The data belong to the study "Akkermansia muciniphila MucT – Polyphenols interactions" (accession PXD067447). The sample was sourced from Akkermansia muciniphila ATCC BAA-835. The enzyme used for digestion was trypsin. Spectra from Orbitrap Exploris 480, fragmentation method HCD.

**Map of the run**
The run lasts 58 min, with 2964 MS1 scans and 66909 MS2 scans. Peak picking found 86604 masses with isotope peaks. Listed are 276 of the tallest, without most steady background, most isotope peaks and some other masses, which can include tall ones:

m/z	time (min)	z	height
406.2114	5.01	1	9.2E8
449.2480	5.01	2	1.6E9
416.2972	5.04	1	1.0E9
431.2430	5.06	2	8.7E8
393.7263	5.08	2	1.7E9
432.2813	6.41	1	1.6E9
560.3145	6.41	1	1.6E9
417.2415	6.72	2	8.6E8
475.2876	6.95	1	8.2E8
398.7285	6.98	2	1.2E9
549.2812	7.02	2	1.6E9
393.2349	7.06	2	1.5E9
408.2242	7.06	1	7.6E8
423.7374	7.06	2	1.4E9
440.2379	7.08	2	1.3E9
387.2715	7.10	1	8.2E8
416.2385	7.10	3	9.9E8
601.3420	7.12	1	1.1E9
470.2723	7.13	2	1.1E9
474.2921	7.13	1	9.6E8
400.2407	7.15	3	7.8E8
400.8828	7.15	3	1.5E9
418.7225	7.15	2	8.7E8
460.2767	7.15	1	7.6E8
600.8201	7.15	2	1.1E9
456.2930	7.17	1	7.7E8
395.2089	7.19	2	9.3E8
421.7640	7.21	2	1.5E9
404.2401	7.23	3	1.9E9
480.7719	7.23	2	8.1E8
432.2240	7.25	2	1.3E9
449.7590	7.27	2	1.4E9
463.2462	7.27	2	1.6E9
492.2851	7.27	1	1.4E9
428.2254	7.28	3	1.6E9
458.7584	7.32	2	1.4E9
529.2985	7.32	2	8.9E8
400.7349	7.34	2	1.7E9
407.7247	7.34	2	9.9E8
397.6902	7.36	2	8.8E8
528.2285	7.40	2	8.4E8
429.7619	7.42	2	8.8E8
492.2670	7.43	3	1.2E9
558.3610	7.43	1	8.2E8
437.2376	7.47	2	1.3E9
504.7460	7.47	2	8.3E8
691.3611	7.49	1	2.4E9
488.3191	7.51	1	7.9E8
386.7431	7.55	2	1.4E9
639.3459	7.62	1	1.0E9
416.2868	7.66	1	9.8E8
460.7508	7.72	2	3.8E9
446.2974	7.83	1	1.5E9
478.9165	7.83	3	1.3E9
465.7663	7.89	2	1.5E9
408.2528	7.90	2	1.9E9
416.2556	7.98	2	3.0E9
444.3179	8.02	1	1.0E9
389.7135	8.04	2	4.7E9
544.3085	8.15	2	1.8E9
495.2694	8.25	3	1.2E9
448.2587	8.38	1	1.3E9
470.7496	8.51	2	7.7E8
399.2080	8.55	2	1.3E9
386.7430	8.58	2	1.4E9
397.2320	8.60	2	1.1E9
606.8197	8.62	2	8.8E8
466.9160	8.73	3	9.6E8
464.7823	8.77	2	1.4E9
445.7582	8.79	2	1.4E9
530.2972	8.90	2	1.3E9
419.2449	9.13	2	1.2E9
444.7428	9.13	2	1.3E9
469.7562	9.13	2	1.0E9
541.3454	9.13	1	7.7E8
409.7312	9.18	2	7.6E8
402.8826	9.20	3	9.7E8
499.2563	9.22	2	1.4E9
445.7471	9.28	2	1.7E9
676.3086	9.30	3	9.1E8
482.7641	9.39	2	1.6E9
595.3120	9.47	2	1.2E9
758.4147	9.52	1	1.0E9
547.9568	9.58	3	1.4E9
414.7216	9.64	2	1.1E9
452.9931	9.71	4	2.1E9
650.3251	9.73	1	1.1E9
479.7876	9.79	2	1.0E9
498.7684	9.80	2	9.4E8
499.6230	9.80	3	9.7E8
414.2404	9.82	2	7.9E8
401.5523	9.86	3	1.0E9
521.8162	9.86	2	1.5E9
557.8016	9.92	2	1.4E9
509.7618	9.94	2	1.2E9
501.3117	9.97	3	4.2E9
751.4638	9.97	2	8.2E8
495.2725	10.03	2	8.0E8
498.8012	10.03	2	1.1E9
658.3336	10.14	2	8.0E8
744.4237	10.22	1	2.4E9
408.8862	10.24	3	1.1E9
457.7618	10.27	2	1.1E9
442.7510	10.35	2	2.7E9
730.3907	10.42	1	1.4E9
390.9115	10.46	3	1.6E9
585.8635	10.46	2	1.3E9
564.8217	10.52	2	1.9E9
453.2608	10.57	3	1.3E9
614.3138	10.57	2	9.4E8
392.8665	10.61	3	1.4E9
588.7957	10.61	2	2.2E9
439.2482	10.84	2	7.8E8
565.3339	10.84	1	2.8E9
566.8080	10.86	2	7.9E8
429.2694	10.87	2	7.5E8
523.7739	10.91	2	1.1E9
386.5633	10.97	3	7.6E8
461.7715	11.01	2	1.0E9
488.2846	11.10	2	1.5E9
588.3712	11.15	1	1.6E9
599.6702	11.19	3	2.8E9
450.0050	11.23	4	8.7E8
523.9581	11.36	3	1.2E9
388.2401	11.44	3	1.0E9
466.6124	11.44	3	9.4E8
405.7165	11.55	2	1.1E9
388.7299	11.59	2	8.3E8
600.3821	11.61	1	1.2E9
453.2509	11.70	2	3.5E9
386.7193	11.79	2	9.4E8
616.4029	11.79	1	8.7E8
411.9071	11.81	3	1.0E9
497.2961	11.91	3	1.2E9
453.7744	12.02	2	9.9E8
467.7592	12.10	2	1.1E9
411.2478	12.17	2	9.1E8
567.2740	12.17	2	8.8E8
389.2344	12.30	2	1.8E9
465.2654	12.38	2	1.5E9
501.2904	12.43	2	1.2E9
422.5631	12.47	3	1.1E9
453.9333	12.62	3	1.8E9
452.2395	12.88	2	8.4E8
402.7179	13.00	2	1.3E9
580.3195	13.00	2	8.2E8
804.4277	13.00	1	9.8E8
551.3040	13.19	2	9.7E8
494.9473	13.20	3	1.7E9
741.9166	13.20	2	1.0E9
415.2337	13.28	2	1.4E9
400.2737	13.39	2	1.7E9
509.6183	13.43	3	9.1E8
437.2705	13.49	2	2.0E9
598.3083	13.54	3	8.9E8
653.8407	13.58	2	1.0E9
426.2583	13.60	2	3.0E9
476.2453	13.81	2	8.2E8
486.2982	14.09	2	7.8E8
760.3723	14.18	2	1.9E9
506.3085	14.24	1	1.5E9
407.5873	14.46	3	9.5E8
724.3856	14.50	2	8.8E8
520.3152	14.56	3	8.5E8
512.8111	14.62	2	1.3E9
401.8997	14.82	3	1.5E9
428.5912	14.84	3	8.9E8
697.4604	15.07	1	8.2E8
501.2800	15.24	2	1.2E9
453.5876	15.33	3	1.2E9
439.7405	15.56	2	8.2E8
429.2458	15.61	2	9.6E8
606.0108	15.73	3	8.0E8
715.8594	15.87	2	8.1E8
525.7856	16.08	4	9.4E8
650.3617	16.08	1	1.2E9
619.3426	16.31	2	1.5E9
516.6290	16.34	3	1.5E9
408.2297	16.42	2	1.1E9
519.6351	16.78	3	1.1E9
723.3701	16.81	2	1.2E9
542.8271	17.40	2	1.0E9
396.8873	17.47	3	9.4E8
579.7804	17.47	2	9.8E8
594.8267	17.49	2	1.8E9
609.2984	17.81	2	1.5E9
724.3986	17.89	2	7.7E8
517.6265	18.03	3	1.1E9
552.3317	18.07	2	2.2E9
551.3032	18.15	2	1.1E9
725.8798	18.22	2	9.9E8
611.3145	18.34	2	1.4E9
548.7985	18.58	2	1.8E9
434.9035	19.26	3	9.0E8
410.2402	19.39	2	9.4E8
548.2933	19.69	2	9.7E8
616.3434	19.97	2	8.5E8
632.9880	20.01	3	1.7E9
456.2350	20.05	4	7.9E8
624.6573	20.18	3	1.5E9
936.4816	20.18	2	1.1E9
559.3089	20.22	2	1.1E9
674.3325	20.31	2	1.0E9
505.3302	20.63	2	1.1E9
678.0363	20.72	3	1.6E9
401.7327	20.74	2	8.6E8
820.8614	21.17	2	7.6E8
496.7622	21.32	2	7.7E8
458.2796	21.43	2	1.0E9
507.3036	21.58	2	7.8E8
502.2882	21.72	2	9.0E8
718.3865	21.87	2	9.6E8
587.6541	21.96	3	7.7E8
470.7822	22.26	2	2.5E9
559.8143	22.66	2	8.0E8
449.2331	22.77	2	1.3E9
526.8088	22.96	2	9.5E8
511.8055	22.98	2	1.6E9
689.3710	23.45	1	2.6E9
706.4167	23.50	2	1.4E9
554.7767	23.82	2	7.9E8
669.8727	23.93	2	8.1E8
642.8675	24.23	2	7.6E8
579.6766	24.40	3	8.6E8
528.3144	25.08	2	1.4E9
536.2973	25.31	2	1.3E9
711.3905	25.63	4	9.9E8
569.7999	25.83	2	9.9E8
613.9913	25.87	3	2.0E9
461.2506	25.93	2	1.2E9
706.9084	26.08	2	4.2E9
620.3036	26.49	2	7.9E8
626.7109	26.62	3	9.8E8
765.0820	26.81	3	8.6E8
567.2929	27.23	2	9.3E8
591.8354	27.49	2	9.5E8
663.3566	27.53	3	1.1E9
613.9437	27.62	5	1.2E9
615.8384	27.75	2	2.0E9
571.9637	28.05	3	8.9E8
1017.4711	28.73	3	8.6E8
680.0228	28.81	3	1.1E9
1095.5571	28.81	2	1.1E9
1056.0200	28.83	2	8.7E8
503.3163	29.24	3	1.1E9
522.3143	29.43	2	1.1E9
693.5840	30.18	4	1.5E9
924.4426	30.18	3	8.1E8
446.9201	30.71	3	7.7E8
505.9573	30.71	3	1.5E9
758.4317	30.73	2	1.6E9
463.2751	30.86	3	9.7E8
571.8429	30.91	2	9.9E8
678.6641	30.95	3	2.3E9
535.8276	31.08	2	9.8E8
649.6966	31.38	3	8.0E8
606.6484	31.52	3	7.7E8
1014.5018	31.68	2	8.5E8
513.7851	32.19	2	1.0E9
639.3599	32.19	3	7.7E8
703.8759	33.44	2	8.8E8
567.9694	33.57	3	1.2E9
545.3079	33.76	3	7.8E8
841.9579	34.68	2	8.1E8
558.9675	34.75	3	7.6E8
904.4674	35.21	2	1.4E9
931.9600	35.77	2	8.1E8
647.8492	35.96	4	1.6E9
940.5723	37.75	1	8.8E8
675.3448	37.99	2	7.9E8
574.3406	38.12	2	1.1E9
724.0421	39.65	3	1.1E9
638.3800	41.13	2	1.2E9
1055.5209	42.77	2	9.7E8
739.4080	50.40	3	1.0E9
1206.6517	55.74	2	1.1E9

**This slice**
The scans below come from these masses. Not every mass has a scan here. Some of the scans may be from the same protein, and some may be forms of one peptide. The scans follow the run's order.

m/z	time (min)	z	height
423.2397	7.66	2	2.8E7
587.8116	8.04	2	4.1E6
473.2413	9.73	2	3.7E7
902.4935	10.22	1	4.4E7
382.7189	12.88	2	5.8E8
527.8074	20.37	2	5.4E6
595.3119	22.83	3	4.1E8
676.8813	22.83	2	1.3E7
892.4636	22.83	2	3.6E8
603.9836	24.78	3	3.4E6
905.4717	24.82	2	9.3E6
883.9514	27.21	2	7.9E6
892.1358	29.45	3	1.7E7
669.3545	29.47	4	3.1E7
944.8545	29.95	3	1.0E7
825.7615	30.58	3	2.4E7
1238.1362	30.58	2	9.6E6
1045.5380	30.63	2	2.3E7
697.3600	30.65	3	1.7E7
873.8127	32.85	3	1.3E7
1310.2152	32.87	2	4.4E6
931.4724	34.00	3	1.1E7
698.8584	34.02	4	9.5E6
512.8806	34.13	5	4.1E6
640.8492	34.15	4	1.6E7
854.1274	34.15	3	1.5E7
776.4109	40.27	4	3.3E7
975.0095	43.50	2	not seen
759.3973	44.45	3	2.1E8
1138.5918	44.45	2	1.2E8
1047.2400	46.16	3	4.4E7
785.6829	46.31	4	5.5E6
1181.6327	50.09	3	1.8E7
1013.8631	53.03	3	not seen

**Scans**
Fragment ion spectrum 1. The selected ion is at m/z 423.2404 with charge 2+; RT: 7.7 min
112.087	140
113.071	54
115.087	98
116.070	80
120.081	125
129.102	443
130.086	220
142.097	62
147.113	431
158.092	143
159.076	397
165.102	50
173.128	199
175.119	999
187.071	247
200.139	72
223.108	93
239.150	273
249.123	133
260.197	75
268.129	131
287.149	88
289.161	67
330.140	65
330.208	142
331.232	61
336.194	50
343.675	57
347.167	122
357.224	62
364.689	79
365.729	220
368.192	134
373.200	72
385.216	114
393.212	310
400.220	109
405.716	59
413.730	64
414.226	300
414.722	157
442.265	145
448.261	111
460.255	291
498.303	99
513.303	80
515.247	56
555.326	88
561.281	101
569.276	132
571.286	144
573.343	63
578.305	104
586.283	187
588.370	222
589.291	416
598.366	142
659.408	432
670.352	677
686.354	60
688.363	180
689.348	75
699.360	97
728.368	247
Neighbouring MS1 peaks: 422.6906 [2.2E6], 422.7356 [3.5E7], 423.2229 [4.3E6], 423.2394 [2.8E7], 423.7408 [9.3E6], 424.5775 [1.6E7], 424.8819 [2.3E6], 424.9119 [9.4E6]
Ranking:
1. DAAKEALK, probability 0.99
Protein: Protein RecA (recA, B2UPW5)
Fragment ions: 129.102 [y1-H2O+], 130.086 [y1-NH3+], 147.113 [y1+], 159.076 [a2+], 187.071 [b2+], 249.123 [b5-H2O++], 260.197 [y2+], 330.208 [y6++], 331.232 [y3+], 365.729 [y7++], 368.192 [b4-H2O+], 400.220 [internal AAKE], 414.722 [prec-NH3++], 442.265 [y4-H2O+], 515.247 [b5+], 586.283 [b6+], 588.370 [y5+], 659.408 [y6+], 699.360 [b7+]

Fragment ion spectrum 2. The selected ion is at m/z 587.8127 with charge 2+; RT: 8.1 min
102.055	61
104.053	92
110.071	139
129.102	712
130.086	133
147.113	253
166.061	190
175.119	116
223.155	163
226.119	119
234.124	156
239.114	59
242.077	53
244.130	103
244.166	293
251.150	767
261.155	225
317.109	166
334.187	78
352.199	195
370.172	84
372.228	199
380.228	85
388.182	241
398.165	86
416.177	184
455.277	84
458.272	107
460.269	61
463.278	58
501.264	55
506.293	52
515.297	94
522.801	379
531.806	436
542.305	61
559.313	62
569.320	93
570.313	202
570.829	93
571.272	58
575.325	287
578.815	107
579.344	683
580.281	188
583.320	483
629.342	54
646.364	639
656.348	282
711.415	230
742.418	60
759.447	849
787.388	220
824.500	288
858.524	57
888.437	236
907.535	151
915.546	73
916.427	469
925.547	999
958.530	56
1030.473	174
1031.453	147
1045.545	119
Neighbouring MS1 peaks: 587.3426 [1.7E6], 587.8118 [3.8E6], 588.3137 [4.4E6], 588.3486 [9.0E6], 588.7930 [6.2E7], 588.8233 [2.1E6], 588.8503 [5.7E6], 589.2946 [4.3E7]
Ranking:
1. GSDGVIAGNRTK, probability 0.99
Protein: Protein RecA (recA, B2UPW5)
Fragment ions: 129.102 [y1-H2O+], 130.086 [y1-NH3+], 147.113 [y1+], 242.077 [b3-H2O+], 317.109 [b4+], 380.228 [y7++], 388.182 [a5+], 398.165 [b5-H2O+], 416.177 [b5+], 458.272 [y9++], 575.325 [y5+], 629.342 [y6-NH3+], 646.364 [y6+], 742.418 [y7-NH3+], 759.447 [y7+], 858.524 [y8+]
Apparently also in the isolation window: RGQISNMENK [z=2] - 261.155 [y2+], 542.305 [b5+], 656.348 [b6+], 787.388 [b7+], 916.427 [b8+], 1030.473 [b9+]

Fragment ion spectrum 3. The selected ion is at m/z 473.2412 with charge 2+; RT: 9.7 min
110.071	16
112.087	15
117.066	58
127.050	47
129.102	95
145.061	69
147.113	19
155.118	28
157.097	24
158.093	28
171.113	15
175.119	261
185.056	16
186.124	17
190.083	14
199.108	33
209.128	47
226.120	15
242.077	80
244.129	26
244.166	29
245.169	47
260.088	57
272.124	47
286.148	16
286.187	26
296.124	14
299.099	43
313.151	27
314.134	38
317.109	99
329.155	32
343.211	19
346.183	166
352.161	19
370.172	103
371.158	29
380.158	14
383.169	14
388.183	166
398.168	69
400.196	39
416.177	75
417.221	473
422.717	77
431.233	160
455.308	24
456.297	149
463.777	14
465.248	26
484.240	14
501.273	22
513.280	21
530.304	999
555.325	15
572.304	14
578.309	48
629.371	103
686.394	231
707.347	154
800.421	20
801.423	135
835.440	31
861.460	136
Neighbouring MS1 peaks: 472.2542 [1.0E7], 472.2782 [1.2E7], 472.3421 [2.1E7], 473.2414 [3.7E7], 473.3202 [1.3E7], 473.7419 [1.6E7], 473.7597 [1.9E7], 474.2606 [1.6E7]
Against scan 2, the neutral mass is about 229.14 Da lighter. Recurring here: scan 2's b4+ and b5+. Moved by the same mass: that scan's y5+ to 346.183 (y3+ here), y6+ to 417.221 (y4+ here), y7+ to 530.304 (y5+ here), y8+ to 629.371 (y6+ here).
Ranking:
1. GSDGVIAGNR, probability 0.99
Protein: Protein RecA (recA, B2UPW5)
Fragment ions: 112.087 [immonium R-NH3], 117.066 [a2+], 127.050 [b2-H2O+], 129.102 [internal GV-CO], 145.061 [b2+], 157.097 [internal GV], 158.093 [y1-NH3+], 175.119 [y1+], 242.077 [b3-H2O+], 260.088 [b3+], 272.124 [internal DGV], 299.099 [b4-H2O+], 317.109 [b4+], 329.155 [y3-NH3+], 346.183 [y3+], 388.183 [a5+], 398.168 [b5-H2O+], 400.196 [y4-NH3+], 416.177 [b5+], 417.221 [y4+], 513.280 [y5-NH3+], 530.304 [y5+], 629.371 [y6+], 686.394 [y7+], 801.423 [y8+]

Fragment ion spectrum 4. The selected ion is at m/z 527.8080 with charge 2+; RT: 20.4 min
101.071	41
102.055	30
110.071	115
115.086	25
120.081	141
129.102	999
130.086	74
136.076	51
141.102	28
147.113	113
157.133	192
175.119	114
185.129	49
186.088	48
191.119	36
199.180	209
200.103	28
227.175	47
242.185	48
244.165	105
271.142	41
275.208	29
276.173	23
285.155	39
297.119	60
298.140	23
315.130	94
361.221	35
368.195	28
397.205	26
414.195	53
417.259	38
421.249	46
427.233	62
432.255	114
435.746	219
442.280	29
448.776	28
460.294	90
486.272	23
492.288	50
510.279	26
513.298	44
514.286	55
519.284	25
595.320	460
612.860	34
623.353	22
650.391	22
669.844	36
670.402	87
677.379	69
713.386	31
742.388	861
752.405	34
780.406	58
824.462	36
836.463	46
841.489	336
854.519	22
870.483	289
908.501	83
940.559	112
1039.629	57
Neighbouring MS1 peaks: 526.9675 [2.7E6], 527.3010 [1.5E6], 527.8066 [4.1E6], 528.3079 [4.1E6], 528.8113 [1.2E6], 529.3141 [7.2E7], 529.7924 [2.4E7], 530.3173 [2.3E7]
Ranking:
1. ALKFYASVR, probability 0.99
Protein: Protein RecA (recA, B2UPW5)
Fragment ions: 120.081 [immonium F], 136.076 [immonium Y], 157.133 [a2+], 175.119 [y1+], 185.129 [b2+], 242.185 [internal LK], 276.173 [internal KF], 361.221 [y3+], 427.233 [y7-NH3++], 432.255 [y4+], 435.746 [y7++], 442.280 [b4-H2O+], 460.294 [b4+], 492.288 [y8++], 595.320 [y5+], 623.353 [b5+], 742.388 [y6+], 870.483 [y7+]

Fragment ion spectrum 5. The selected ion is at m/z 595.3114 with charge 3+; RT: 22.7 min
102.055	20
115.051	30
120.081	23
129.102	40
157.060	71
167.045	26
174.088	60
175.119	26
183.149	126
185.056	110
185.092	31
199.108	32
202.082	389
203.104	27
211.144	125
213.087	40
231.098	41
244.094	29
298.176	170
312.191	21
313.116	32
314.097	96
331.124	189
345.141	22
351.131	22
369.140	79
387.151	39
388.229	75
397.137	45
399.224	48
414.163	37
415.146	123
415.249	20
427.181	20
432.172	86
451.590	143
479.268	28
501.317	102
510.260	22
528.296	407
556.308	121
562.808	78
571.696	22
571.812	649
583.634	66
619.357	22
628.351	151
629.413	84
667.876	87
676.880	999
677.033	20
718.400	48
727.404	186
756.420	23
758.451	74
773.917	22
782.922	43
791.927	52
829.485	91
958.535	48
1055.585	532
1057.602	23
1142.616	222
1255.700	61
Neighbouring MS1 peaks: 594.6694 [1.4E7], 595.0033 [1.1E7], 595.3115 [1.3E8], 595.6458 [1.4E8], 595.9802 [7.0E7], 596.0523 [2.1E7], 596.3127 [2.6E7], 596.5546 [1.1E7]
Ranking:
1. SNETPLSPEAEKLAAAR, probability 0.99
Protein: Protein RecA (recA, B2UPW5)
Fragment ions: 102.055 [immonium E], 174.088 [a2+], 175.119 [y1+], 183.149 [internal PL-CO], 185.056 [b2-NH3+], 185.092 [internal SP], 199.108 [internal TP], 202.082 [b2+], 203.104 [internal ET-CO], 211.144 [internal PL], 213.087 [internal ET-H2O], 231.098 [internal ET], 244.094 [internal NE], 298.176 [internal PLS], 312.191 [internal TPL], 313.116 [b3-H2O+], 314.097 [b3-NH3+], 331.124 [b3+], 345.141 [internal NET], 388.229 [y4+], 399.224 [internal TPLS], 414.163 [b4-H2O+], 415.146 [b4-NH3+], 415.249 [y8++], 427.181 [internal PEAE], 432.172 [b4+], 501.317 [y5+], 528.296 [y10++], 562.808 [y11-H2O++], 571.812 [y11++], 619.357 [y12-H2O++], 628.351 [y12++], 629.413 [y6+], 667.876 [y13-H2O++], 676.880 [y13++], 718.400 [y14-H2O++], 727.404 [y14++], 758.451 [y7+], 782.922 [y15-H2O++], 791.927 [y15++], 829.485 [y8+], 958.535 [y9+], 1055.585 [y10+], 1142.616 [y11+], 1255.700 [y12+]

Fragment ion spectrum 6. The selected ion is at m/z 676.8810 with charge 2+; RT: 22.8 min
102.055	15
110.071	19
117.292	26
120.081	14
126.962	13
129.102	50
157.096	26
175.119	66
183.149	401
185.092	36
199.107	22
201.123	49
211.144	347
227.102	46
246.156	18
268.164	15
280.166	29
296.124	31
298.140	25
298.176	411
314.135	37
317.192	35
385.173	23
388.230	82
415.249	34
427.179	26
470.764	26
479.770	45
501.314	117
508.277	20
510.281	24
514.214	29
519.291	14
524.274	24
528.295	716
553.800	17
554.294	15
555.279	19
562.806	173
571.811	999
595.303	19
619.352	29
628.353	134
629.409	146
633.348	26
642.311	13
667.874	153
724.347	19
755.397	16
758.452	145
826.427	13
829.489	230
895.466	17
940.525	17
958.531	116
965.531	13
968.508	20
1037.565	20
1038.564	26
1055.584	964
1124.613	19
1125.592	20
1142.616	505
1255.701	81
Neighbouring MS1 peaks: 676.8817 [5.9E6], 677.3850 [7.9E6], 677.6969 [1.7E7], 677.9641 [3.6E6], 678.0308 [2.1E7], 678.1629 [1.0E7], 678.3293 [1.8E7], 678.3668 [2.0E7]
Relative to scan 5, the neutral mass is about 431.16 Da lighter. The two peak together, so the shorter may have broken off the longer in the ion source. Shared peaks include scan 5's y8++, y9+, y10+, y10++, y11+, y11++, y12+ and y12++.
Ranking:
1. PLSPEAEKLAAAR, probability 0.99
Protein: Protein RecA (recA, B2UPW5)
Fragment ions: 102.055 [immonium E], 157.096 [internal SP-CO], 175.119 [y1+], 183.149 [a2+], 185.092 [internal SP], 199.107 [internal PE-CO], 201.123 [internal LS], 211.144 [b2+], 227.102 [internal PE], 246.156 [y2+], 280.166 [b3-H2O+], 296.124 [internal SPE-H2O], 298.140 [internal PEA], 298.176 [b3+], 314.135 [internal SPE], 317.192 [y3+], 385.173 [internal SPEA], 388.230 [y4+], 415.249 [y8++], 427.179 [internal PEAE], 470.764 [y9-H2O++], 479.770 [y9++], 501.314 [y5+], 519.291 [y10-H2O++], 524.274 [b5+], 528.295 [y10++], 555.279 [internal PEAEK], 562.806 [y11-H2O++], 571.811 [y11++], 595.303 [b6+], 619.352 [y12-H2O++], 628.353 [y12++], 629.409 [y6+], 667.874 [prec-H2O++], 724.347 [b7+], 758.452 [y7+], 829.489 [y8+], 940.525 [y9-H2O+], 958.531 [y9+], 965.531 [b9+], 1037.565 [y10-H2O+], 1038.564 [y10-NH3+], 1055.584 [y10+], 1124.613 [y11-H2O+], 1125.592 [y11-NH3+], 1142.616 [y11+], 1255.701 [y12+]

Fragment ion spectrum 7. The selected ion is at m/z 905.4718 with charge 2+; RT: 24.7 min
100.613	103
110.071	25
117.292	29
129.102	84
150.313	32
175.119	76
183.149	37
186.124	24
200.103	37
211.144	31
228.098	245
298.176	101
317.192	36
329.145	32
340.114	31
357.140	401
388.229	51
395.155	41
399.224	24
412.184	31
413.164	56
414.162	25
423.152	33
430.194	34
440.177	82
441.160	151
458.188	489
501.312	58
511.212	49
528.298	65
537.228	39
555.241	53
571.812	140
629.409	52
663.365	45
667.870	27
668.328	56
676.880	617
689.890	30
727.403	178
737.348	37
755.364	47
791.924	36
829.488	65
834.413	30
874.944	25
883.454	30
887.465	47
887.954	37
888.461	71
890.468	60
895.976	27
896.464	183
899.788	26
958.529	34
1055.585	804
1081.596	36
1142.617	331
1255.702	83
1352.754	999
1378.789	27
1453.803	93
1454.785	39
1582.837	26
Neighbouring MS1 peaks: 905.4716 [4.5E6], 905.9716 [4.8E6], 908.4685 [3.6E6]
Compared with scan 5, the neutral mass is about 26.02 Da heavier. The peaks in common include that scan's y10+, y10++, y11+, y11++, y12+, y13++, y14++ and y15++. Moved by the same mass: that scan's b2+ to 228.098, b3+ to 357.140, b4+ to 458.188.
Ranking:
1. [Delta:H(2)C(2)]-SNETPLSPEAEKLAAAR, probability 0.85
Protein: Protein RecA (recA, B2UPW5)
Fragment ions: 175.119 [y1+], 183.149 [internal PL-CO], 200.103 [a2+], 211.144 [internal PL], 228.098 [b2+], 298.176 [internal PLS], 317.192 [y3+], 329.145 [a3+], 340.114 [b3-NH3+], 357.140 [b3+], 388.229 [y4+], 399.224 [internal TPLS], 430.194 [a4+], 440.177 [b4-H2O+], 441.160 [b4-NH3+], 458.188 [b4+], 501.312 [y5+], 528.298 [y10++], 537.228 [b5-H2O+], 555.241 [b5+], 571.812 [y11++], 629.409 [y6+], 667.870 [y13-H2O++], 668.328 [b6+], 676.880 [y13++], 727.403 [y14++], 737.348 [b7-H2O+], 791.924 [y15++], 829.488 [y8+], 896.464 [prec-H2O++], 958.529 [y9+], 1055.585 [y10+], 1142.617 [y11+], 1255.702 [y12+], 1352.754 [y13+], 1453.803 [y14+], 1582.837 [y15+]

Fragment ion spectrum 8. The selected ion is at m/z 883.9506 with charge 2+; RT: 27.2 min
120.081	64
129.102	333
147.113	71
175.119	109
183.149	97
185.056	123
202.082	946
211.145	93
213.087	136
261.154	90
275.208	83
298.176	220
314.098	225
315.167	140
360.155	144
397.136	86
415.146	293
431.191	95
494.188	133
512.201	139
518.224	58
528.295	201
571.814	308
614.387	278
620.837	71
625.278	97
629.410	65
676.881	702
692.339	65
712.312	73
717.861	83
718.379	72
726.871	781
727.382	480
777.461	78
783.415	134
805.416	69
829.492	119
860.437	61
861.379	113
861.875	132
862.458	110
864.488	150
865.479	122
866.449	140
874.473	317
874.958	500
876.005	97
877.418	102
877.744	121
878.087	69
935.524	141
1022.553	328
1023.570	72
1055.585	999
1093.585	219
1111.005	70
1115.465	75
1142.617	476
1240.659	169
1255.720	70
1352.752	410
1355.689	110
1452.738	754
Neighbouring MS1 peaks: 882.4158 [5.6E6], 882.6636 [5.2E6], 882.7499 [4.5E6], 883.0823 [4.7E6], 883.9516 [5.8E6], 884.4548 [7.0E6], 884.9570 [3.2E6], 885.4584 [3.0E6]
Ranking: no reliable match

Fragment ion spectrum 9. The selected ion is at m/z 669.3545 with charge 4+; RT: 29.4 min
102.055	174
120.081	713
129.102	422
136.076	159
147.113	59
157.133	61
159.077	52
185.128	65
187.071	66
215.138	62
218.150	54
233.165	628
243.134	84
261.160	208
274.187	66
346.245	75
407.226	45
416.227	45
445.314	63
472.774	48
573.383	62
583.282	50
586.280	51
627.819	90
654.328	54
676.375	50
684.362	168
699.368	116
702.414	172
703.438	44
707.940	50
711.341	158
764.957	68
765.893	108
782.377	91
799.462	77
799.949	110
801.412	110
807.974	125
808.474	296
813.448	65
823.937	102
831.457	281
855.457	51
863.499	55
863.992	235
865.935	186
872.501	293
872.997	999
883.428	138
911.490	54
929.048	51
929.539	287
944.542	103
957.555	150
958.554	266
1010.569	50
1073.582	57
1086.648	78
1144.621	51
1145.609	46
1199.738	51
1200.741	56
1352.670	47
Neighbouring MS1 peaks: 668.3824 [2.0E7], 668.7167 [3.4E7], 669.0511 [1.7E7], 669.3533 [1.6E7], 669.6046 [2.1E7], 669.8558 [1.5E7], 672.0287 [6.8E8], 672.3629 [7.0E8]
Relative to scan 1, this peptide measures about 1828.92 Da heavier. The peaks in common include that scan's b2+, b6+, b7+ and y1+.
Ranking:
1. DAAKEALKSNPELYAEIEEQVKAK, probability 0.99
Protein: Protein RecA (recA, B2UPW5)
Fragment ions: 102.055 [immonium E], 129.102 [y1-H2O+], 136.076 [immonium Y], 147.113 [y1+], 159.077 [a2+], 187.071 [b2+], 218.150 [y2+], 346.245 [y3+], 407.226 [y7-H2O++], 445.314 [y4+], 472.774 [y8++], 586.280 [b6+], 627.819 [b12++], 684.362 [b13++], 699.368 [b7+], 702.414 [y6+], 765.893 [b14++], 801.412 [b15++], 813.448 [y7-H2O+], 823.937 [y14++], 831.457 [y7+], 865.935 [b16++], 944.542 [y8+], 1073.582 [y9+], 1144.621 [y10+]

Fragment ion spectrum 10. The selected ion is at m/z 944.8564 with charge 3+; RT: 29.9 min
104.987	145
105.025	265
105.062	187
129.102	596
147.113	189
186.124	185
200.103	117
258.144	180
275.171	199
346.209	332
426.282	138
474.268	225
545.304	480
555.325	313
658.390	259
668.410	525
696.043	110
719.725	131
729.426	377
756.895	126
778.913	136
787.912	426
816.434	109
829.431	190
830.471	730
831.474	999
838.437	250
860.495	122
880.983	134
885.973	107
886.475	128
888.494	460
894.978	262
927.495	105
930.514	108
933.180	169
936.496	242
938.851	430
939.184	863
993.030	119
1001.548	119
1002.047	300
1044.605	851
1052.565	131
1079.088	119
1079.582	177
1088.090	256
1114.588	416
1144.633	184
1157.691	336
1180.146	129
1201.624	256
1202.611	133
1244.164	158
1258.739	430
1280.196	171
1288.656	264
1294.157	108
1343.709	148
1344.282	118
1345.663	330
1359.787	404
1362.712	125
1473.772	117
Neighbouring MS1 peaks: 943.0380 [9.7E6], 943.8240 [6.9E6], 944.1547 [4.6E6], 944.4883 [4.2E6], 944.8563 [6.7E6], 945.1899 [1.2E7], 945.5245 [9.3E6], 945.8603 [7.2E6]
Ranking:
1. GRIVEIYGPESSGKTTLTLTAIAQAQK, probability 0.99
Protein: Protein RecA (recA, B2UPW5)
Fragment ions: 129.102 [y1-H2O+], 147.113 [y1+], 186.124 [internal GK], 200.103 [internal AQ], 258.144 [y2-NH3+], 275.171 [y2+], 346.209 [y3+], 426.282 [b4+], 474.268 [y4+], 545.304 [y5+], 555.325 [b5+], 658.390 [y6+], 668.410 [b6+], 729.426 [y7+], 778.913 [b15-H2O++], 787.912 [b15++], 829.431 [b16-H2O++], 830.471 [y8+], 831.474 [b7+], 838.437 [b16++], 860.495 [a8+], 885.973 [b17-H2O++], 886.475 [b17-H2O++ isotope], 888.494 [b8+], 894.978 [b17++], 936.496 [b18-H2O++], 938.851 [prec-H2O+++], 939.184 [prec-NH3+++], 993.030 [b19-H2O++], 1001.548 [y20++], 1002.047 [b19++], 1044.605 [y10+], 1052.565 [b20++], 1079.088 [b21-H2O++], 1079.582 [b21-NH3++], 1088.090 [b21++], 1114.588 [b10+], 1144.633 [b22++], 1157.691 [y11+], 1180.146 [b23++], 1201.624 [b11+], 1258.739 [y12+], 1288.656 [b12+], 1359.787 [y13+], 1473.772 [b14+]

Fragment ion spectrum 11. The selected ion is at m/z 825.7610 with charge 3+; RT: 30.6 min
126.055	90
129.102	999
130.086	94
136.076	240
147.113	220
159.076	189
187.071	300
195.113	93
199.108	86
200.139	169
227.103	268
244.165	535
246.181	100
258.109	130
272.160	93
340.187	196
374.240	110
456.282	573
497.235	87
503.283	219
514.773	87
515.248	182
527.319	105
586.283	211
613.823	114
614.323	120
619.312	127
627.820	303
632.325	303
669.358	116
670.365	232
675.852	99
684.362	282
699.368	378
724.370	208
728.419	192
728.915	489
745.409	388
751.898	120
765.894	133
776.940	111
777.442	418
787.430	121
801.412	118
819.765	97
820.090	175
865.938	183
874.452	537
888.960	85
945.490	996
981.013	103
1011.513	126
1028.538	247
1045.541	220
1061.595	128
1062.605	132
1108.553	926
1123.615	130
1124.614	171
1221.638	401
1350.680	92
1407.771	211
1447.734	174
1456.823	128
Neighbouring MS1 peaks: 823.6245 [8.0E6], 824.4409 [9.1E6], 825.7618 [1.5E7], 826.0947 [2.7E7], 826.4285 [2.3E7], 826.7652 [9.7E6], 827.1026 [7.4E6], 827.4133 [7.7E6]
Against scan 9, the neutral mass is about 199.13 Da lighter. The peaks in common include that scan's b6+, b7+, b12++, b13++, b14++, b15++, b16++ and y1+. Shifted by that mass: scan 9's y4+ to 246.181 (y2+ here), y6+ to 503.283 (y4+ here), y7+ to 632.325 (y5+ here), y8+ to 745.409 (y6+ here), y9+ to 874.452 (y7+ here).
Ranking:
1. DAAKEALKSNPELYAEIEEQVK, probability 0.99
Protein: Protein RecA (recA, B2UPW5)
Fragment ions: 129.102 [y1-H2O+], 130.086 [y1-NH3+], 136.076 [immonium Y], 147.113 [y1+], 159.076 [a2+], 187.071 [b2+], 199.108 [internal PE-CO], 200.139 [internal AK], 227.103 [internal PE], 246.181 [y2+], 258.109 [b3+], 340.187 [internal PEL], 374.240 [y3+], 497.235 [b5-H2O+], 503.283 [y4+], 514.773 [b10++], 515.248 [b5+], 586.283 [b6+], 619.312 [b12-NH3++], 627.820 [b12++], 632.325 [y5+], 684.362 [b13++], 699.368 [b7+], 724.370 [y12++], 745.409 [y6+], 765.894 [b14++], 801.412 [b15++], 820.090 [prec-NH3+++], 865.938 [b16++], 874.452 [y7+], 888.960 [y15++], 945.490 [y8+], 981.013 [y17++], 1011.513 [b10-NH3+], 1028.538 [b10+], 1045.541 [y18++], 1108.553 [y9+], 1221.638 [y10+], 1350.680 [y11+], 1447.734 [y12+]

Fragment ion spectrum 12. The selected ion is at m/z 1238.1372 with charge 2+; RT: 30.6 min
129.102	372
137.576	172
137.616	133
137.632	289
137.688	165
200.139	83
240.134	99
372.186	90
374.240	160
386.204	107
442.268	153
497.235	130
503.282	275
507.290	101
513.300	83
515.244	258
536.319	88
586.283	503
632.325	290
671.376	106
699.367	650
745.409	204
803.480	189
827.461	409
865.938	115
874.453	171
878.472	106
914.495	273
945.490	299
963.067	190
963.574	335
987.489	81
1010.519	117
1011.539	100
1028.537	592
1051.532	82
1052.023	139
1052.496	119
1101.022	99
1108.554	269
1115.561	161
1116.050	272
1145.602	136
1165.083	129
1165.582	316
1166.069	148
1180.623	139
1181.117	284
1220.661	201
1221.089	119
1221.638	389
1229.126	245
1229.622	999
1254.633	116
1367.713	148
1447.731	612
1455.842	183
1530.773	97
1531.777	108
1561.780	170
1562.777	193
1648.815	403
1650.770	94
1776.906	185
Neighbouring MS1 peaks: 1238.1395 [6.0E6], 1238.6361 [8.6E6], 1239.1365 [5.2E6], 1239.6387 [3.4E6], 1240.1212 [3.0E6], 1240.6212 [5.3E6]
The same neutral mass as scan 11, at another charge and at about the same time. Recurring here: scan 11's y4+, y5+, y6+, y7+, y8+, y9+, y10+ and y12+.
Ranking:
1. DAAKEALKSNPELYAEIEEQVK, probability 0.99
Protein: Protein RecA (recA, B2UPW5)
Fragment ions: 129.102 [y1-H2O+], 200.139 [internal AK], 374.240 [y3+], 386.204 [b4+], 442.268 [internal KEAL], 497.235 [b5-H2O+], 503.282 [y4+], 515.244 [b5+], 586.283 [b6+], 632.325 [y5+], 671.376 [a7+], 699.367 [b7+], 745.409 [y6+], 827.461 [b8+], 865.938 [b16++], 874.453 [y7+], 914.495 [b9+], 945.490 [y8+], 1010.519 [b10-H2O+], 1028.537 [b10+], 1108.554 [y9+], 1165.083 [b21++], 1165.582 [b21++ isotope], 1180.623 [y21++], 1181.117 [y21++ isotope], 1221.638 [y10+], 1229.126 [prec-H2O++], 1229.622 [prec-NH3++], 1254.633 [b12+], 1367.713 [b13+], 1447.731 [y12+], 1530.773 [b14+], 1531.777 [b14+ isotope], 1561.780 [y13+], 1562.777 [y13+ isotope], 1648.815 [y14+], 1776.906 [y15+]

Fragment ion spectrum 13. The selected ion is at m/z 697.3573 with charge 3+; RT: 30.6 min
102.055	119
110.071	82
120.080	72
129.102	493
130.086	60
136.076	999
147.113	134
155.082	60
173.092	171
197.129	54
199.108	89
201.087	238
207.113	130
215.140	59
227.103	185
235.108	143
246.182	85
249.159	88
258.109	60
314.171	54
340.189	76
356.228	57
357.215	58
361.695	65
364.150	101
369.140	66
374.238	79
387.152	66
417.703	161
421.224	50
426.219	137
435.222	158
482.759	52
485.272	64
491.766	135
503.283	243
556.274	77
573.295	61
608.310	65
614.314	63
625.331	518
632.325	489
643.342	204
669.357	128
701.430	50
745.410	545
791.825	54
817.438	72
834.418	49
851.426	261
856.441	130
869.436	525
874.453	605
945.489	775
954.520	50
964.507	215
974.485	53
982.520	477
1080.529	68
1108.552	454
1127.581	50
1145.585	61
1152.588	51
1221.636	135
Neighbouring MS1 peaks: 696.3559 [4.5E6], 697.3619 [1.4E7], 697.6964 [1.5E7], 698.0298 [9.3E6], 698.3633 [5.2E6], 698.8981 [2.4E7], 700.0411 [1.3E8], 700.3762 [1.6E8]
Against scan 12, the neutral mass is about 385.21 Da lighter. The peaks in common include scan 12's y3+, y4+, y5+, y6+, y7+, y8+, y9+ and y10+. Shifted by that mass: that scan's b10+ to 643.342 (b6+ here), b12+ to 869.436 (b8+ here), b13+ to 982.520 (b9+ here), b14+ to 1145.585 (b10+ here).
Ranking:
1. EALKSNPELYAEIEEQVK, probability 0.99
Protein: Protein RecA (recA, B2UPW5)
Fragment ions: 102.055 [a1+], 129.102 [y1-H2O+], 130.086 [y1-NH3+], 136.076 [immonium Y], 147.113 [y1+], 173.092 [a2+], 199.108 [internal PE-CO], 201.087 [b2+], 207.113 [internal YA-CO], 227.103 [internal PE], 235.108 [internal YA], 246.182 [y2+], 258.109 [internal EQ], 314.171 [b3+], 340.189 [internal PEL], 356.228 [y3-H2O+], 357.215 [y3-NH3+], 361.695 [b7-H2O++], 364.150 [internal YAE], 369.140 [internal EEQ-H2O], 374.238 [y3+], 387.152 [internal EEQ], 426.219 [b8-H2O++], 435.222 [b8++], 482.759 [b9-H2O++], 485.272 [y4-H2O+], 491.766 [b9++], 503.283 [y4+], 573.295 [b10++], 614.314 [y5-H2O+], 625.331 [b6-H2O+], 632.325 [y5+], 643.342 [b6+], 745.410 [y6+], 851.426 [b8-H2O+], 856.441 [y7-H2O+], 869.436 [b8+], 874.453 [y7+], 945.489 [y8+], 954.520 [a9+], 964.507 [b9-H2O+], 982.520 [b9+], 1108.552 [y9+], 1127.581 [b10-H2O+], 1145.585 [b10+], 1221.636 [y10+]

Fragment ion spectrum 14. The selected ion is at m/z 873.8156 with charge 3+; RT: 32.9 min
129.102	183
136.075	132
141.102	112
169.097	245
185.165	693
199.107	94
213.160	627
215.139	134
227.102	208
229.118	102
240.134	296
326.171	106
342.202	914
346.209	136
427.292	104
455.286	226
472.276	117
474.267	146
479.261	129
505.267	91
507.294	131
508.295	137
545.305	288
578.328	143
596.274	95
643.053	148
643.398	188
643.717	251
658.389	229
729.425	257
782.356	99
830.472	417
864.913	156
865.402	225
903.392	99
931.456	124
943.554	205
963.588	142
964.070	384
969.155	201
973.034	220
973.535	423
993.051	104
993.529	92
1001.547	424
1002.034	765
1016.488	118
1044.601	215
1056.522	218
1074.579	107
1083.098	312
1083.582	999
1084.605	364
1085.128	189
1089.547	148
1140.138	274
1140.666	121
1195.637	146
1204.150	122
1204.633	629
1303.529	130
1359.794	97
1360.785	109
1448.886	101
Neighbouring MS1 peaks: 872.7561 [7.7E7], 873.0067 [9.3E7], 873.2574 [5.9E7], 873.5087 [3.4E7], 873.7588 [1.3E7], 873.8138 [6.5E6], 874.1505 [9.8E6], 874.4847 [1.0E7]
Relative to scan 10, the neutral mass is about 213.12 Da lighter. Shared peaks include that scan's y4+, y5+, y6+, y7+, y8+, y10+, y13+ and y20++. Shifted by that mass: scan 10's b4+ to 213.160 (b2+ here), b5+ to 342.202 (b3+ here), b6+ to 455.286 (b4+ here).
Ranking:
1. IVEIYGPESSGKTTLTLTAIAQAQK, probability 0.99
Protein: Protein RecA (recA, B2UPW5)
Fragment ions: 129.102 [y1-H2O+], 136.075 [immonium Y], 185.165 [a2+], 213.160 [b2+], 342.202 [b3+], 346.209 [y3+], 427.292 [a4+], 455.286 [b4+], 474.267 [y4+], 505.267 [internal VEIY], 545.305 [y5+], 658.389 [y6+], 729.425 [y7+], 830.472 [y8+], 943.554 [y9+], 973.034 [y19++], 973.535 [y19++ isotope], 1001.547 [y20++], 1044.601 [y10+], 1140.666 [y11-NH3+], 1195.637 [y23-NH3++], 1204.150 [y23++], 1359.794 [y13+]

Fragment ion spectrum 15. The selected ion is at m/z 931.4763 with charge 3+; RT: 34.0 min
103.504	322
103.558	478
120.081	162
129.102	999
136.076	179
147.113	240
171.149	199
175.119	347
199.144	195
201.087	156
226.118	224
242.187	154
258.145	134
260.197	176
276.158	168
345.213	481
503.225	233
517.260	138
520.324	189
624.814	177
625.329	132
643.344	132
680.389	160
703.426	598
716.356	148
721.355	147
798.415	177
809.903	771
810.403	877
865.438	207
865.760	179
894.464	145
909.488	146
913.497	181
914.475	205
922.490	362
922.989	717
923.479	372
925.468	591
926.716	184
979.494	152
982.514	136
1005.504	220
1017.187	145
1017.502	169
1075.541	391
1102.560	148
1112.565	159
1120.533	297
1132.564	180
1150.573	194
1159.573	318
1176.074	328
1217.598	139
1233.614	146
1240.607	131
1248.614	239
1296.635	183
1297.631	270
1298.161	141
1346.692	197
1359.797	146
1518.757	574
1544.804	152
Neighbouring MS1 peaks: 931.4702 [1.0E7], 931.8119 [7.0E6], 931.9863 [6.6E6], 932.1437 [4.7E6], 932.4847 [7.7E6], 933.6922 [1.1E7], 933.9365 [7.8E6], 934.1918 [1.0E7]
Relative to scan 13, the neutral mass is about 702.36 Da heavier. The peaks in common include scan 13's b2+, b6+, b9+ and y1+.
Ranking:
1. EALKSNPELYAEIEEQVKAKMDEK, probability 0.90
Protein: Protein RecA (recA, B2UPW5)
Fragment ions: 129.102 [y1-H2O+], 136.076 [immonium Y], 147.113 [y1+], 201.087 [b2+], 258.145 [y2-H2O+], 276.158 [y2+], 625.329 [b6-H2O+], 643.344 [b6+], 721.355 [y6+], 925.468 [prec-H2O+++], 982.514 [b9+], 1075.541 [y18++], 1132.564 [y19++], 1176.074 [y20++]

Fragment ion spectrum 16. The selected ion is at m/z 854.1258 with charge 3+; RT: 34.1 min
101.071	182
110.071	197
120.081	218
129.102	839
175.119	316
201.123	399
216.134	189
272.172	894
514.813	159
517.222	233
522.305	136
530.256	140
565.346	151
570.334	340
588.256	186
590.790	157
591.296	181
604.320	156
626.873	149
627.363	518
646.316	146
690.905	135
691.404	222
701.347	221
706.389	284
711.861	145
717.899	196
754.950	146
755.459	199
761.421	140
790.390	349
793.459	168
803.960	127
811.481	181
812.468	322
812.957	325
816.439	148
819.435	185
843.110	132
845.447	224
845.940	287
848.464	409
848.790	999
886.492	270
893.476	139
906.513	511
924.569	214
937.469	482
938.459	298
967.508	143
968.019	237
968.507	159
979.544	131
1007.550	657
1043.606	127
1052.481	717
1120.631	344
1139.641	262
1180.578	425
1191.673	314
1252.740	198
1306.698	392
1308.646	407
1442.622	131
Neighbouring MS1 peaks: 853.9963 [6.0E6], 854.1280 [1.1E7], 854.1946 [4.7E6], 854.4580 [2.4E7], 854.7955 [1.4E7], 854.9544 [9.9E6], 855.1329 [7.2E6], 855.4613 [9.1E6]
Ranking:
1. KRNLDLALSQIQKDFGENAIMR, probability 0.99
Protein: Protein RecA (recA, B2UPW5)
Fragment ions: 101.071 [immonium Q], 120.081 [immonium F], 175.119 [y1+], 570.334 [b10++], 590.790 [y10++], 591.296 [y10++ isotope], 604.320 [y5+], 626.873 [b11++], 627.363 [b5+], 646.316 [y11-NH3++], 690.905 [b12++], 691.404 [b12++ isotope], 754.950 [b13++], 755.459 [b13++ isotope], 790.390 [y7+], 793.459 [b7-H2O+], 803.960 [b14-NH3++], 811.481 [b7+], 812.468 [b14++], 848.464 [prec-NH3+++], 924.569 [b8+], 937.469 [y8+], 967.508 [y17++], 1052.481 [y9+], 1139.641 [b10+], 1180.578 [y10+], 1252.740 [b11+], 1308.646 [y11+]
Apparently also in the isolation window: DASKDALTSIFNGQIK [z=2] - 701.347 [b7+], 706.389 [y6+], 1007.550 [y9+], 1120.631 [y10+], 1191.673 [y11+], 1306.698 [y12+]

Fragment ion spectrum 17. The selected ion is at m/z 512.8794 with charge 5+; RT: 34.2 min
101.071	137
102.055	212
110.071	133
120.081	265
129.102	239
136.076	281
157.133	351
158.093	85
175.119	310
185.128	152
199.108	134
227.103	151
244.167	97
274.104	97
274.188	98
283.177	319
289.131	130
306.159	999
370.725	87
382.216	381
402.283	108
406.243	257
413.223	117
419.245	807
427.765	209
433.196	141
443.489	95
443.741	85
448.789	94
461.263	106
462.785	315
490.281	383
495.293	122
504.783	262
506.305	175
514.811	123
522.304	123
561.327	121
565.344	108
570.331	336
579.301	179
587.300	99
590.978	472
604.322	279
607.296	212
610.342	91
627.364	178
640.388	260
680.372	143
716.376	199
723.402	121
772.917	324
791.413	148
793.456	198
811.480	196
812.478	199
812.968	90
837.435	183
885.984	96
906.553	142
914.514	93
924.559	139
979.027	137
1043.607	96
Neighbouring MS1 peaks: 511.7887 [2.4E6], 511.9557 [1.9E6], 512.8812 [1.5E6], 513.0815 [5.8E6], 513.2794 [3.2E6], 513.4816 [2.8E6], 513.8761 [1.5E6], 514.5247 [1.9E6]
Same neutral mass as scan 16, in a different charge state and at about the same time. Shared peaks include that scan's b5+, b7+, b8+, b10++, b14++, y1+ and y5+.
Ranking:
1. KRNLDLALSQIQKDFGENAIMR, probability 0.99
Protein: Protein RecA (recA, B2UPW5)
Fragment ions: 101.071 [immonium Q], 102.055 [immonium E], 120.081 [immonium F], 157.133 [internal LA-CO], 158.093 [y1-NH3+], 175.119 [y1+], 185.128 [internal LA], 289.131 [y2-NH3+], 306.159 [y2+], 370.725 [b6++], 382.216 [b3-NH3+], 406.243 [b7++], 419.245 [y3+], 462.785 [b8++], 490.281 [y4+], 506.305 [b9++], 561.327 [b10-H2O++], 570.331 [b10++], 587.300 [y5-NH3+], 604.322 [y5+], 610.342 [b5-NH3+], 627.364 [b5+], 723.402 [b6-NH3+], 793.456 [b7-H2O+], 811.480 [b7+], 812.478 [b14++], 885.984 [b15++], 906.553 [b8-H2O+], 914.514 [b16++], 924.559 [b8+], 979.027 [b17++]

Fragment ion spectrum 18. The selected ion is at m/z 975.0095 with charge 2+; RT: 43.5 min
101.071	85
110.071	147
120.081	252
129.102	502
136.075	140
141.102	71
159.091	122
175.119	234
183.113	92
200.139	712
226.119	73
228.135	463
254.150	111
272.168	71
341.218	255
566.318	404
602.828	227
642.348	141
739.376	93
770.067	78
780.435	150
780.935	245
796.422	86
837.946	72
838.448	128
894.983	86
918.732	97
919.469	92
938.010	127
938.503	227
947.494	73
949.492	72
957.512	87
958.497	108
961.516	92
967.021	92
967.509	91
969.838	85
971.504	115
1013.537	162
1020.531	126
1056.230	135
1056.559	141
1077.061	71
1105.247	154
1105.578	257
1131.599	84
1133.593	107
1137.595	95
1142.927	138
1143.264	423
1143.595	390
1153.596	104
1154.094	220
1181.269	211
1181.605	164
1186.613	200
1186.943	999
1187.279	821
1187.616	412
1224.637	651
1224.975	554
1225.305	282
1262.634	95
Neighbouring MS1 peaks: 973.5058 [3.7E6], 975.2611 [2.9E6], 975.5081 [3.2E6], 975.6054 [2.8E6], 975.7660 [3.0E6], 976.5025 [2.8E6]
Ranking: unassigned

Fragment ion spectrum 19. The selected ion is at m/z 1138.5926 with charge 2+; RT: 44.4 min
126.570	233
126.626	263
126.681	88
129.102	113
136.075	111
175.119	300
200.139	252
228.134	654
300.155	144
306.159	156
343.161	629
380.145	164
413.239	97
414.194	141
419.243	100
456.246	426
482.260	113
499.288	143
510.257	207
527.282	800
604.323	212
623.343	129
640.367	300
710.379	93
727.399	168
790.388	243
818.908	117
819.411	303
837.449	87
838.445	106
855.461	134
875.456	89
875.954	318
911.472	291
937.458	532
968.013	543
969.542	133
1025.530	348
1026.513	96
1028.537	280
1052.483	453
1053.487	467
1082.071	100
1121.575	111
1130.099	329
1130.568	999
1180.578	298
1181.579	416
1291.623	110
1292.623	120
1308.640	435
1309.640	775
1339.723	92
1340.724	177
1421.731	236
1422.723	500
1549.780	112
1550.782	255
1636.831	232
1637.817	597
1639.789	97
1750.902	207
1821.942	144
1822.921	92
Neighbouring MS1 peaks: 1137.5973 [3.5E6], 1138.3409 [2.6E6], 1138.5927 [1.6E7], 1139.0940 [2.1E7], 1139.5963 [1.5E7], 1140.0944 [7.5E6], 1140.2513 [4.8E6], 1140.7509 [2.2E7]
Against scan 16, the neutral mass is about 284.18 Da lighter. Shared peaks include that scan's y1+, y5+, y7+, y8+, y9+, y10+ and y11+. Shifted by that mass: that scan's b10+ to 855.461 (b8+ here).
Ranking:
1. NLDLALSQIQKDFGENAIMR, probability 0.99
Protein: Protein RecA (recA, B2UPW5)
Fragment ions: 175.119 [y1+], 200.139 [a2+], 228.134 [b2+], 300.155 [internal DLA], 306.159 [y2+], 343.161 [b3+], 413.239 [internal LDLA], 419.243 [y3+], 456.246 [b4+], 499.288 [a5+], 510.257 [b5-NH3+], 527.282 [b5+], 604.323 [y5+], 623.343 [b6-NH3+], 640.367 [b6+], 710.379 [b7-NH3+], 727.399 [b7+], 790.388 [y7+], 818.908 [y14++], 837.449 [b8-H2O+], 855.461 [b8+], 875.456 [y15++], 937.458 [y8+], 1052.483 [y9+], 1053.487 [y9+ isotope], 1180.578 [y10+], 1181.579 [y10+ isotope], 1308.640 [y11+], 1339.723 [b12+], 1421.731 [y12+], 1549.780 [y13+]

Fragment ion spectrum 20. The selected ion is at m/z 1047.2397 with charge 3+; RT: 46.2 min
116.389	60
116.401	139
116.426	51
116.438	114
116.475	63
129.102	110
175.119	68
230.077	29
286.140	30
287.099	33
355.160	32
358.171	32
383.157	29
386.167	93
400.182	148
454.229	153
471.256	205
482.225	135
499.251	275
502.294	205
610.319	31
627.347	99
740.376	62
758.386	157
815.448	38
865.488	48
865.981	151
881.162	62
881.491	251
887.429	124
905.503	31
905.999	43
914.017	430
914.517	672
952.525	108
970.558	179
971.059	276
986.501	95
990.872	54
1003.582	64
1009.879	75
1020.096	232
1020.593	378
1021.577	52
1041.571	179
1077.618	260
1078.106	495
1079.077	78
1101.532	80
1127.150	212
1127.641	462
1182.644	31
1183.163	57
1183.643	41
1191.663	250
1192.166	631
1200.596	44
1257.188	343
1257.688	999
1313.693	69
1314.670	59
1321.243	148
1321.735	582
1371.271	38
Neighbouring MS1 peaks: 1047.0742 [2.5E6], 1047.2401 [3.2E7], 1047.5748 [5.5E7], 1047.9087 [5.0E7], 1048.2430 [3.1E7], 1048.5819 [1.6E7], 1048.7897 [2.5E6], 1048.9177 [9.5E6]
Ranking:
1. LGDNVKMEVDVIPTGNLLIDRALGVGGFAR, probability 0.90
Protein: Protein RecA (recA, B2UPW5)
Fragment ions: 175.119 [y1+], 286.140 [b3+], 287.099 [internal GDN], 383.157 [b4-NH3+], 386.167 [internal GDNV], 400.182 [b4+], 471.256 [a5+], 482.225 [b5-NH3+], 499.251 [b5+], 502.294 [y10++], 610.319 [b6-NH3+], 627.347 [b6+], 740.376 [b7-H2O+], 758.386 [b7+], 865.488 [y17++], 887.429 [b8+], 905.503 [y18-NH3++], 905.999 [y18-NH3++ isotope], 914.017 [y18++], 914.517 [y18++ isotope], 970.558 [y19++], 971.059 [y19++ isotope], 986.501 [b9+], 1003.582 [y10+], 1020.096 [y20++], 1020.593 [y20++ isotope], 1041.571 [prec-NH3+++], 1077.618 [y21++], 1101.532 [b10+], 1127.150 [y22++], 1182.644 [b22++], 1183.163 [y23-NH3++], 1191.663 [y23++], 1192.166 [y23++ isotope], 1200.596 [b11+], 1257.188 [y24++], 1257.688 [y24++ isotope], 1313.693 [b12+], 1321.243 [y25++]

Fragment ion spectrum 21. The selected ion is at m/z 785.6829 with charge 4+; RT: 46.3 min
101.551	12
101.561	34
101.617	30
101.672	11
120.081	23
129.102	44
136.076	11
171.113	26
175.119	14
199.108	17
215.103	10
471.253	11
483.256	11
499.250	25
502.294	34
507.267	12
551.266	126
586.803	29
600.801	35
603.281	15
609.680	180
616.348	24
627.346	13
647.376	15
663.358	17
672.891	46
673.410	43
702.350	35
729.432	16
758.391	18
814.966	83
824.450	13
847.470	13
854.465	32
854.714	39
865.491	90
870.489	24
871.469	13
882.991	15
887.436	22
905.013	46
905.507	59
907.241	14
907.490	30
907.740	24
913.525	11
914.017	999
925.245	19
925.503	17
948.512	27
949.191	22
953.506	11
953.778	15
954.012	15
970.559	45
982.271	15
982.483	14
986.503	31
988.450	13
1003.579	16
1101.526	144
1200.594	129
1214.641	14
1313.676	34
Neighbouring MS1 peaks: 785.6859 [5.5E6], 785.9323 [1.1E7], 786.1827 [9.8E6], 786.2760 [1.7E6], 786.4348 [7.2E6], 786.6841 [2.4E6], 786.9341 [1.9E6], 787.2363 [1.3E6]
Same neutral mass as scan 20, at another charge and at about the same time. Shared peaks include that scan's b11+, b12+, y1+, y10+, y10++, y17++, y18++ and y19++.
Ranking:
1. LGDNVKMEVDVIPTGNLLIDRALGVGGFAR, probability 0.99
Protein: Protein RecA (recA, B2UPW5)
Fragment ions: 120.081 [immonium F], 171.113 [b2+], 175.119 [y1+], 199.108 [internal PT], 215.103 [internal VD], 471.253 [a5+], 483.256 [internal PTGNL], 499.250 [b5+], 502.294 [y10++], 507.267 [y5+], 551.266 [b10++], 600.801 [b11++], 609.680 [y18+++], 616.348 [y12++], 627.346 [b6+], 647.376 [y19+++], 663.358 [y7+], 672.891 [y13++], 729.432 [y14++], 758.391 [b7+], 814.966 [y16++], 865.491 [y17++], 887.436 [b8+], 905.013 [y18-H2O++], 905.507 [y18-NH3++], 914.017 [y18++], 970.559 [y19++], 986.503 [b9+], 1003.579 [y10+], 1101.526 [b10+], 1200.594 [b11+], 1313.676 [b12+]

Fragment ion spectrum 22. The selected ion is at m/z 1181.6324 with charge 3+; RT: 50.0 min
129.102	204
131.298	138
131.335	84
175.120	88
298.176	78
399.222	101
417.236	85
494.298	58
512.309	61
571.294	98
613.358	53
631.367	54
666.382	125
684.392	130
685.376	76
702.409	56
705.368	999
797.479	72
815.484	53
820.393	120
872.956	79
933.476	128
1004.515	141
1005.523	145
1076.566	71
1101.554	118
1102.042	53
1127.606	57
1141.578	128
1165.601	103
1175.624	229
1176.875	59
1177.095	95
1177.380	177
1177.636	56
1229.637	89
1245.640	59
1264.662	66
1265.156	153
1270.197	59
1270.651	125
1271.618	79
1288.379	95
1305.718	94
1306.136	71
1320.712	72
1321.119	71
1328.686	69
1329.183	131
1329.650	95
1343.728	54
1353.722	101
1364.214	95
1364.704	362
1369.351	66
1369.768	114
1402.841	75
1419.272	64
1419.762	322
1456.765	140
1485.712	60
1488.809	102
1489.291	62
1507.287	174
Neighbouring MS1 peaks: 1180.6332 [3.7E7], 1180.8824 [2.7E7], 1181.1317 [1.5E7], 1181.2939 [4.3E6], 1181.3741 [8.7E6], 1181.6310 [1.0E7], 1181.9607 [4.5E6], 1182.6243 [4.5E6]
Ranking: unknown

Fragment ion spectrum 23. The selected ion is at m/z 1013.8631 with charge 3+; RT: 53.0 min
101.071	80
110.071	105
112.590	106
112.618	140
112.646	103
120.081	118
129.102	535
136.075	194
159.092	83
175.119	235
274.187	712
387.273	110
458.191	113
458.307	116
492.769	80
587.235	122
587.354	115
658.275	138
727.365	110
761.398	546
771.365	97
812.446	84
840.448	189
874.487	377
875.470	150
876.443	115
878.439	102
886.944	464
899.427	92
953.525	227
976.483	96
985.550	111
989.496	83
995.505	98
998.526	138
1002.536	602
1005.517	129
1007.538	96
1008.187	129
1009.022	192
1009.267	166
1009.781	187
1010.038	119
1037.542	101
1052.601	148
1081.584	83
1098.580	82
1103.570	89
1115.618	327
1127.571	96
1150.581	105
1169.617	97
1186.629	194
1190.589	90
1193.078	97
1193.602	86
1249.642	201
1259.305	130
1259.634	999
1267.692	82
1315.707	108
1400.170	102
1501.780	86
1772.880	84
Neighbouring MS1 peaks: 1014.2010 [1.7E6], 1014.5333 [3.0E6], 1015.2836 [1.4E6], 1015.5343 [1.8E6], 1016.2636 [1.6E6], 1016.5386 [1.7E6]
Ranking:
1. LGVNLDDLLVSQPSSGEEALQIC[Propionamide]EALVR, probability 0.90
Protein: Protein RecA (recA, B2UPW5)
Fragment ions: 101.071 [immonium Q], 175.119 [y1+], 274.187 [y2+], 387.273 [y3+], 458.191 [internal NLDD], 458.307 [y4+], 492.769 [y8-H2O++], 587.235 [internal PSSGEE], 587.354 [y5+], 727.365 [b7+], 761.398 [y6+], 840.448 [b8+], 874.487 [y7+], 878.439 [y16-NH3++], 886.944 [y16++], 953.525 [b9+], 1002.536 [y8+], 1008.187 [prec-NH3+++], 1052.601 [b10+], 1098.580 [y9-NH3+], 1115.618 [y9+], 1169.617 [y10-NH3+], 1267.692 [b12+], 1315.707 [y11+], 1501.780 [y13+], 1772.880 [y16+]

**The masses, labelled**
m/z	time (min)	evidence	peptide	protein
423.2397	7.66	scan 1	DAAKEALK	recA
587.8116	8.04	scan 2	GSDGVIAGNRTK	recA
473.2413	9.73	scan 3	GSDGVIAGNR	recA
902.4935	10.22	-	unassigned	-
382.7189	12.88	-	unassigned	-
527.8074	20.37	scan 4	ALKFYASVR	recA
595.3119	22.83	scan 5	SNETPLSPEAEKLAAAR	recA
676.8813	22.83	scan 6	PLSPEAEKLAAAR	recA
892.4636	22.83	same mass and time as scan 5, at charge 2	SNETPLSPEAEKLAAAR	recA
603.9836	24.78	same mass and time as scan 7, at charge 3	[Delta:H(2)C(2)]-SNETPLSPEAEKLAAAR	recA
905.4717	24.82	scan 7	[Delta:H(2)C(2)]-SNETPLSPEAEKLAAAR	recA
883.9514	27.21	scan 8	unassigned	-
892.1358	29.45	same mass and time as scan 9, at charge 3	DAAKEALKSNPELYAEIEEQVKAK	recA
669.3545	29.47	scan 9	DAAKEALKSNPELYAEIEEQVKAK	recA
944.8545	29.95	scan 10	GRIVEIYGPESSGKTTLTLTAIAQAQK	recA
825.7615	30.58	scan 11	DAAKEALKSNPELYAEIEEQVK	recA
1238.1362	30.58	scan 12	DAAKEALKSNPELYAEIEEQVK	recA
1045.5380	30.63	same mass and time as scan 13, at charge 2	EALKSNPELYAEIEEQVK	recA
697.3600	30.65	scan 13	EALKSNPELYAEIEEQVK	recA
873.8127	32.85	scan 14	IVEIYGPESSGKTTLTLTAIAQAQK	recA
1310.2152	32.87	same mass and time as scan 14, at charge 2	IVEIYGPESSGKTTLTLTAIAQAQK	recA
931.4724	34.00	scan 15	EALKSNPELYAEIEEQVKAKMDEK	recA
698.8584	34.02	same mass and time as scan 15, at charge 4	EALKSNPELYAEIEEQVKAKMDEK	recA
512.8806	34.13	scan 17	KRNLDLALSQIQKDFGENAIMR	recA
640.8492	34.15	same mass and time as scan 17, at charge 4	KRNLDLALSQIQKDFGENAIMR	recA
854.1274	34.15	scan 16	KRNLDLALSQIQKDFGENAIMR	recA
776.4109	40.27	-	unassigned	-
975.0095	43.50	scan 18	unassigned	-
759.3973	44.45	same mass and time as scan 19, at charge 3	NLDLALSQIQKDFGENAIMR	recA
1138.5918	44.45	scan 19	NLDLALSQIQKDFGENAIMR	recA
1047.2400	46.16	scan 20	LGDNVKMEVDVIPTGNLLIDRALGVGGFAR	recA
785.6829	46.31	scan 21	LGDNVKMEVDVIPTGNLLIDRALGVGGFAR	recA
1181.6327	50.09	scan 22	unassigned	-
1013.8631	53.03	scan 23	LGVNLDDLLVSQPSSGEEALQIC[Propionamide]EALVR	recA

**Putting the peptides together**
- Scans 1, 2, 3, 4, 5, 6, 7, 9, 10, 11, 12, 13, 14, 15, 16, 17, 19, 20, 21 and 23: 16 peptides of Protein RecA (recA, B2UPW5). These scans cover residues 2-97, 119-146, 226-234, 245-256 and 316-343 of its 346 residues.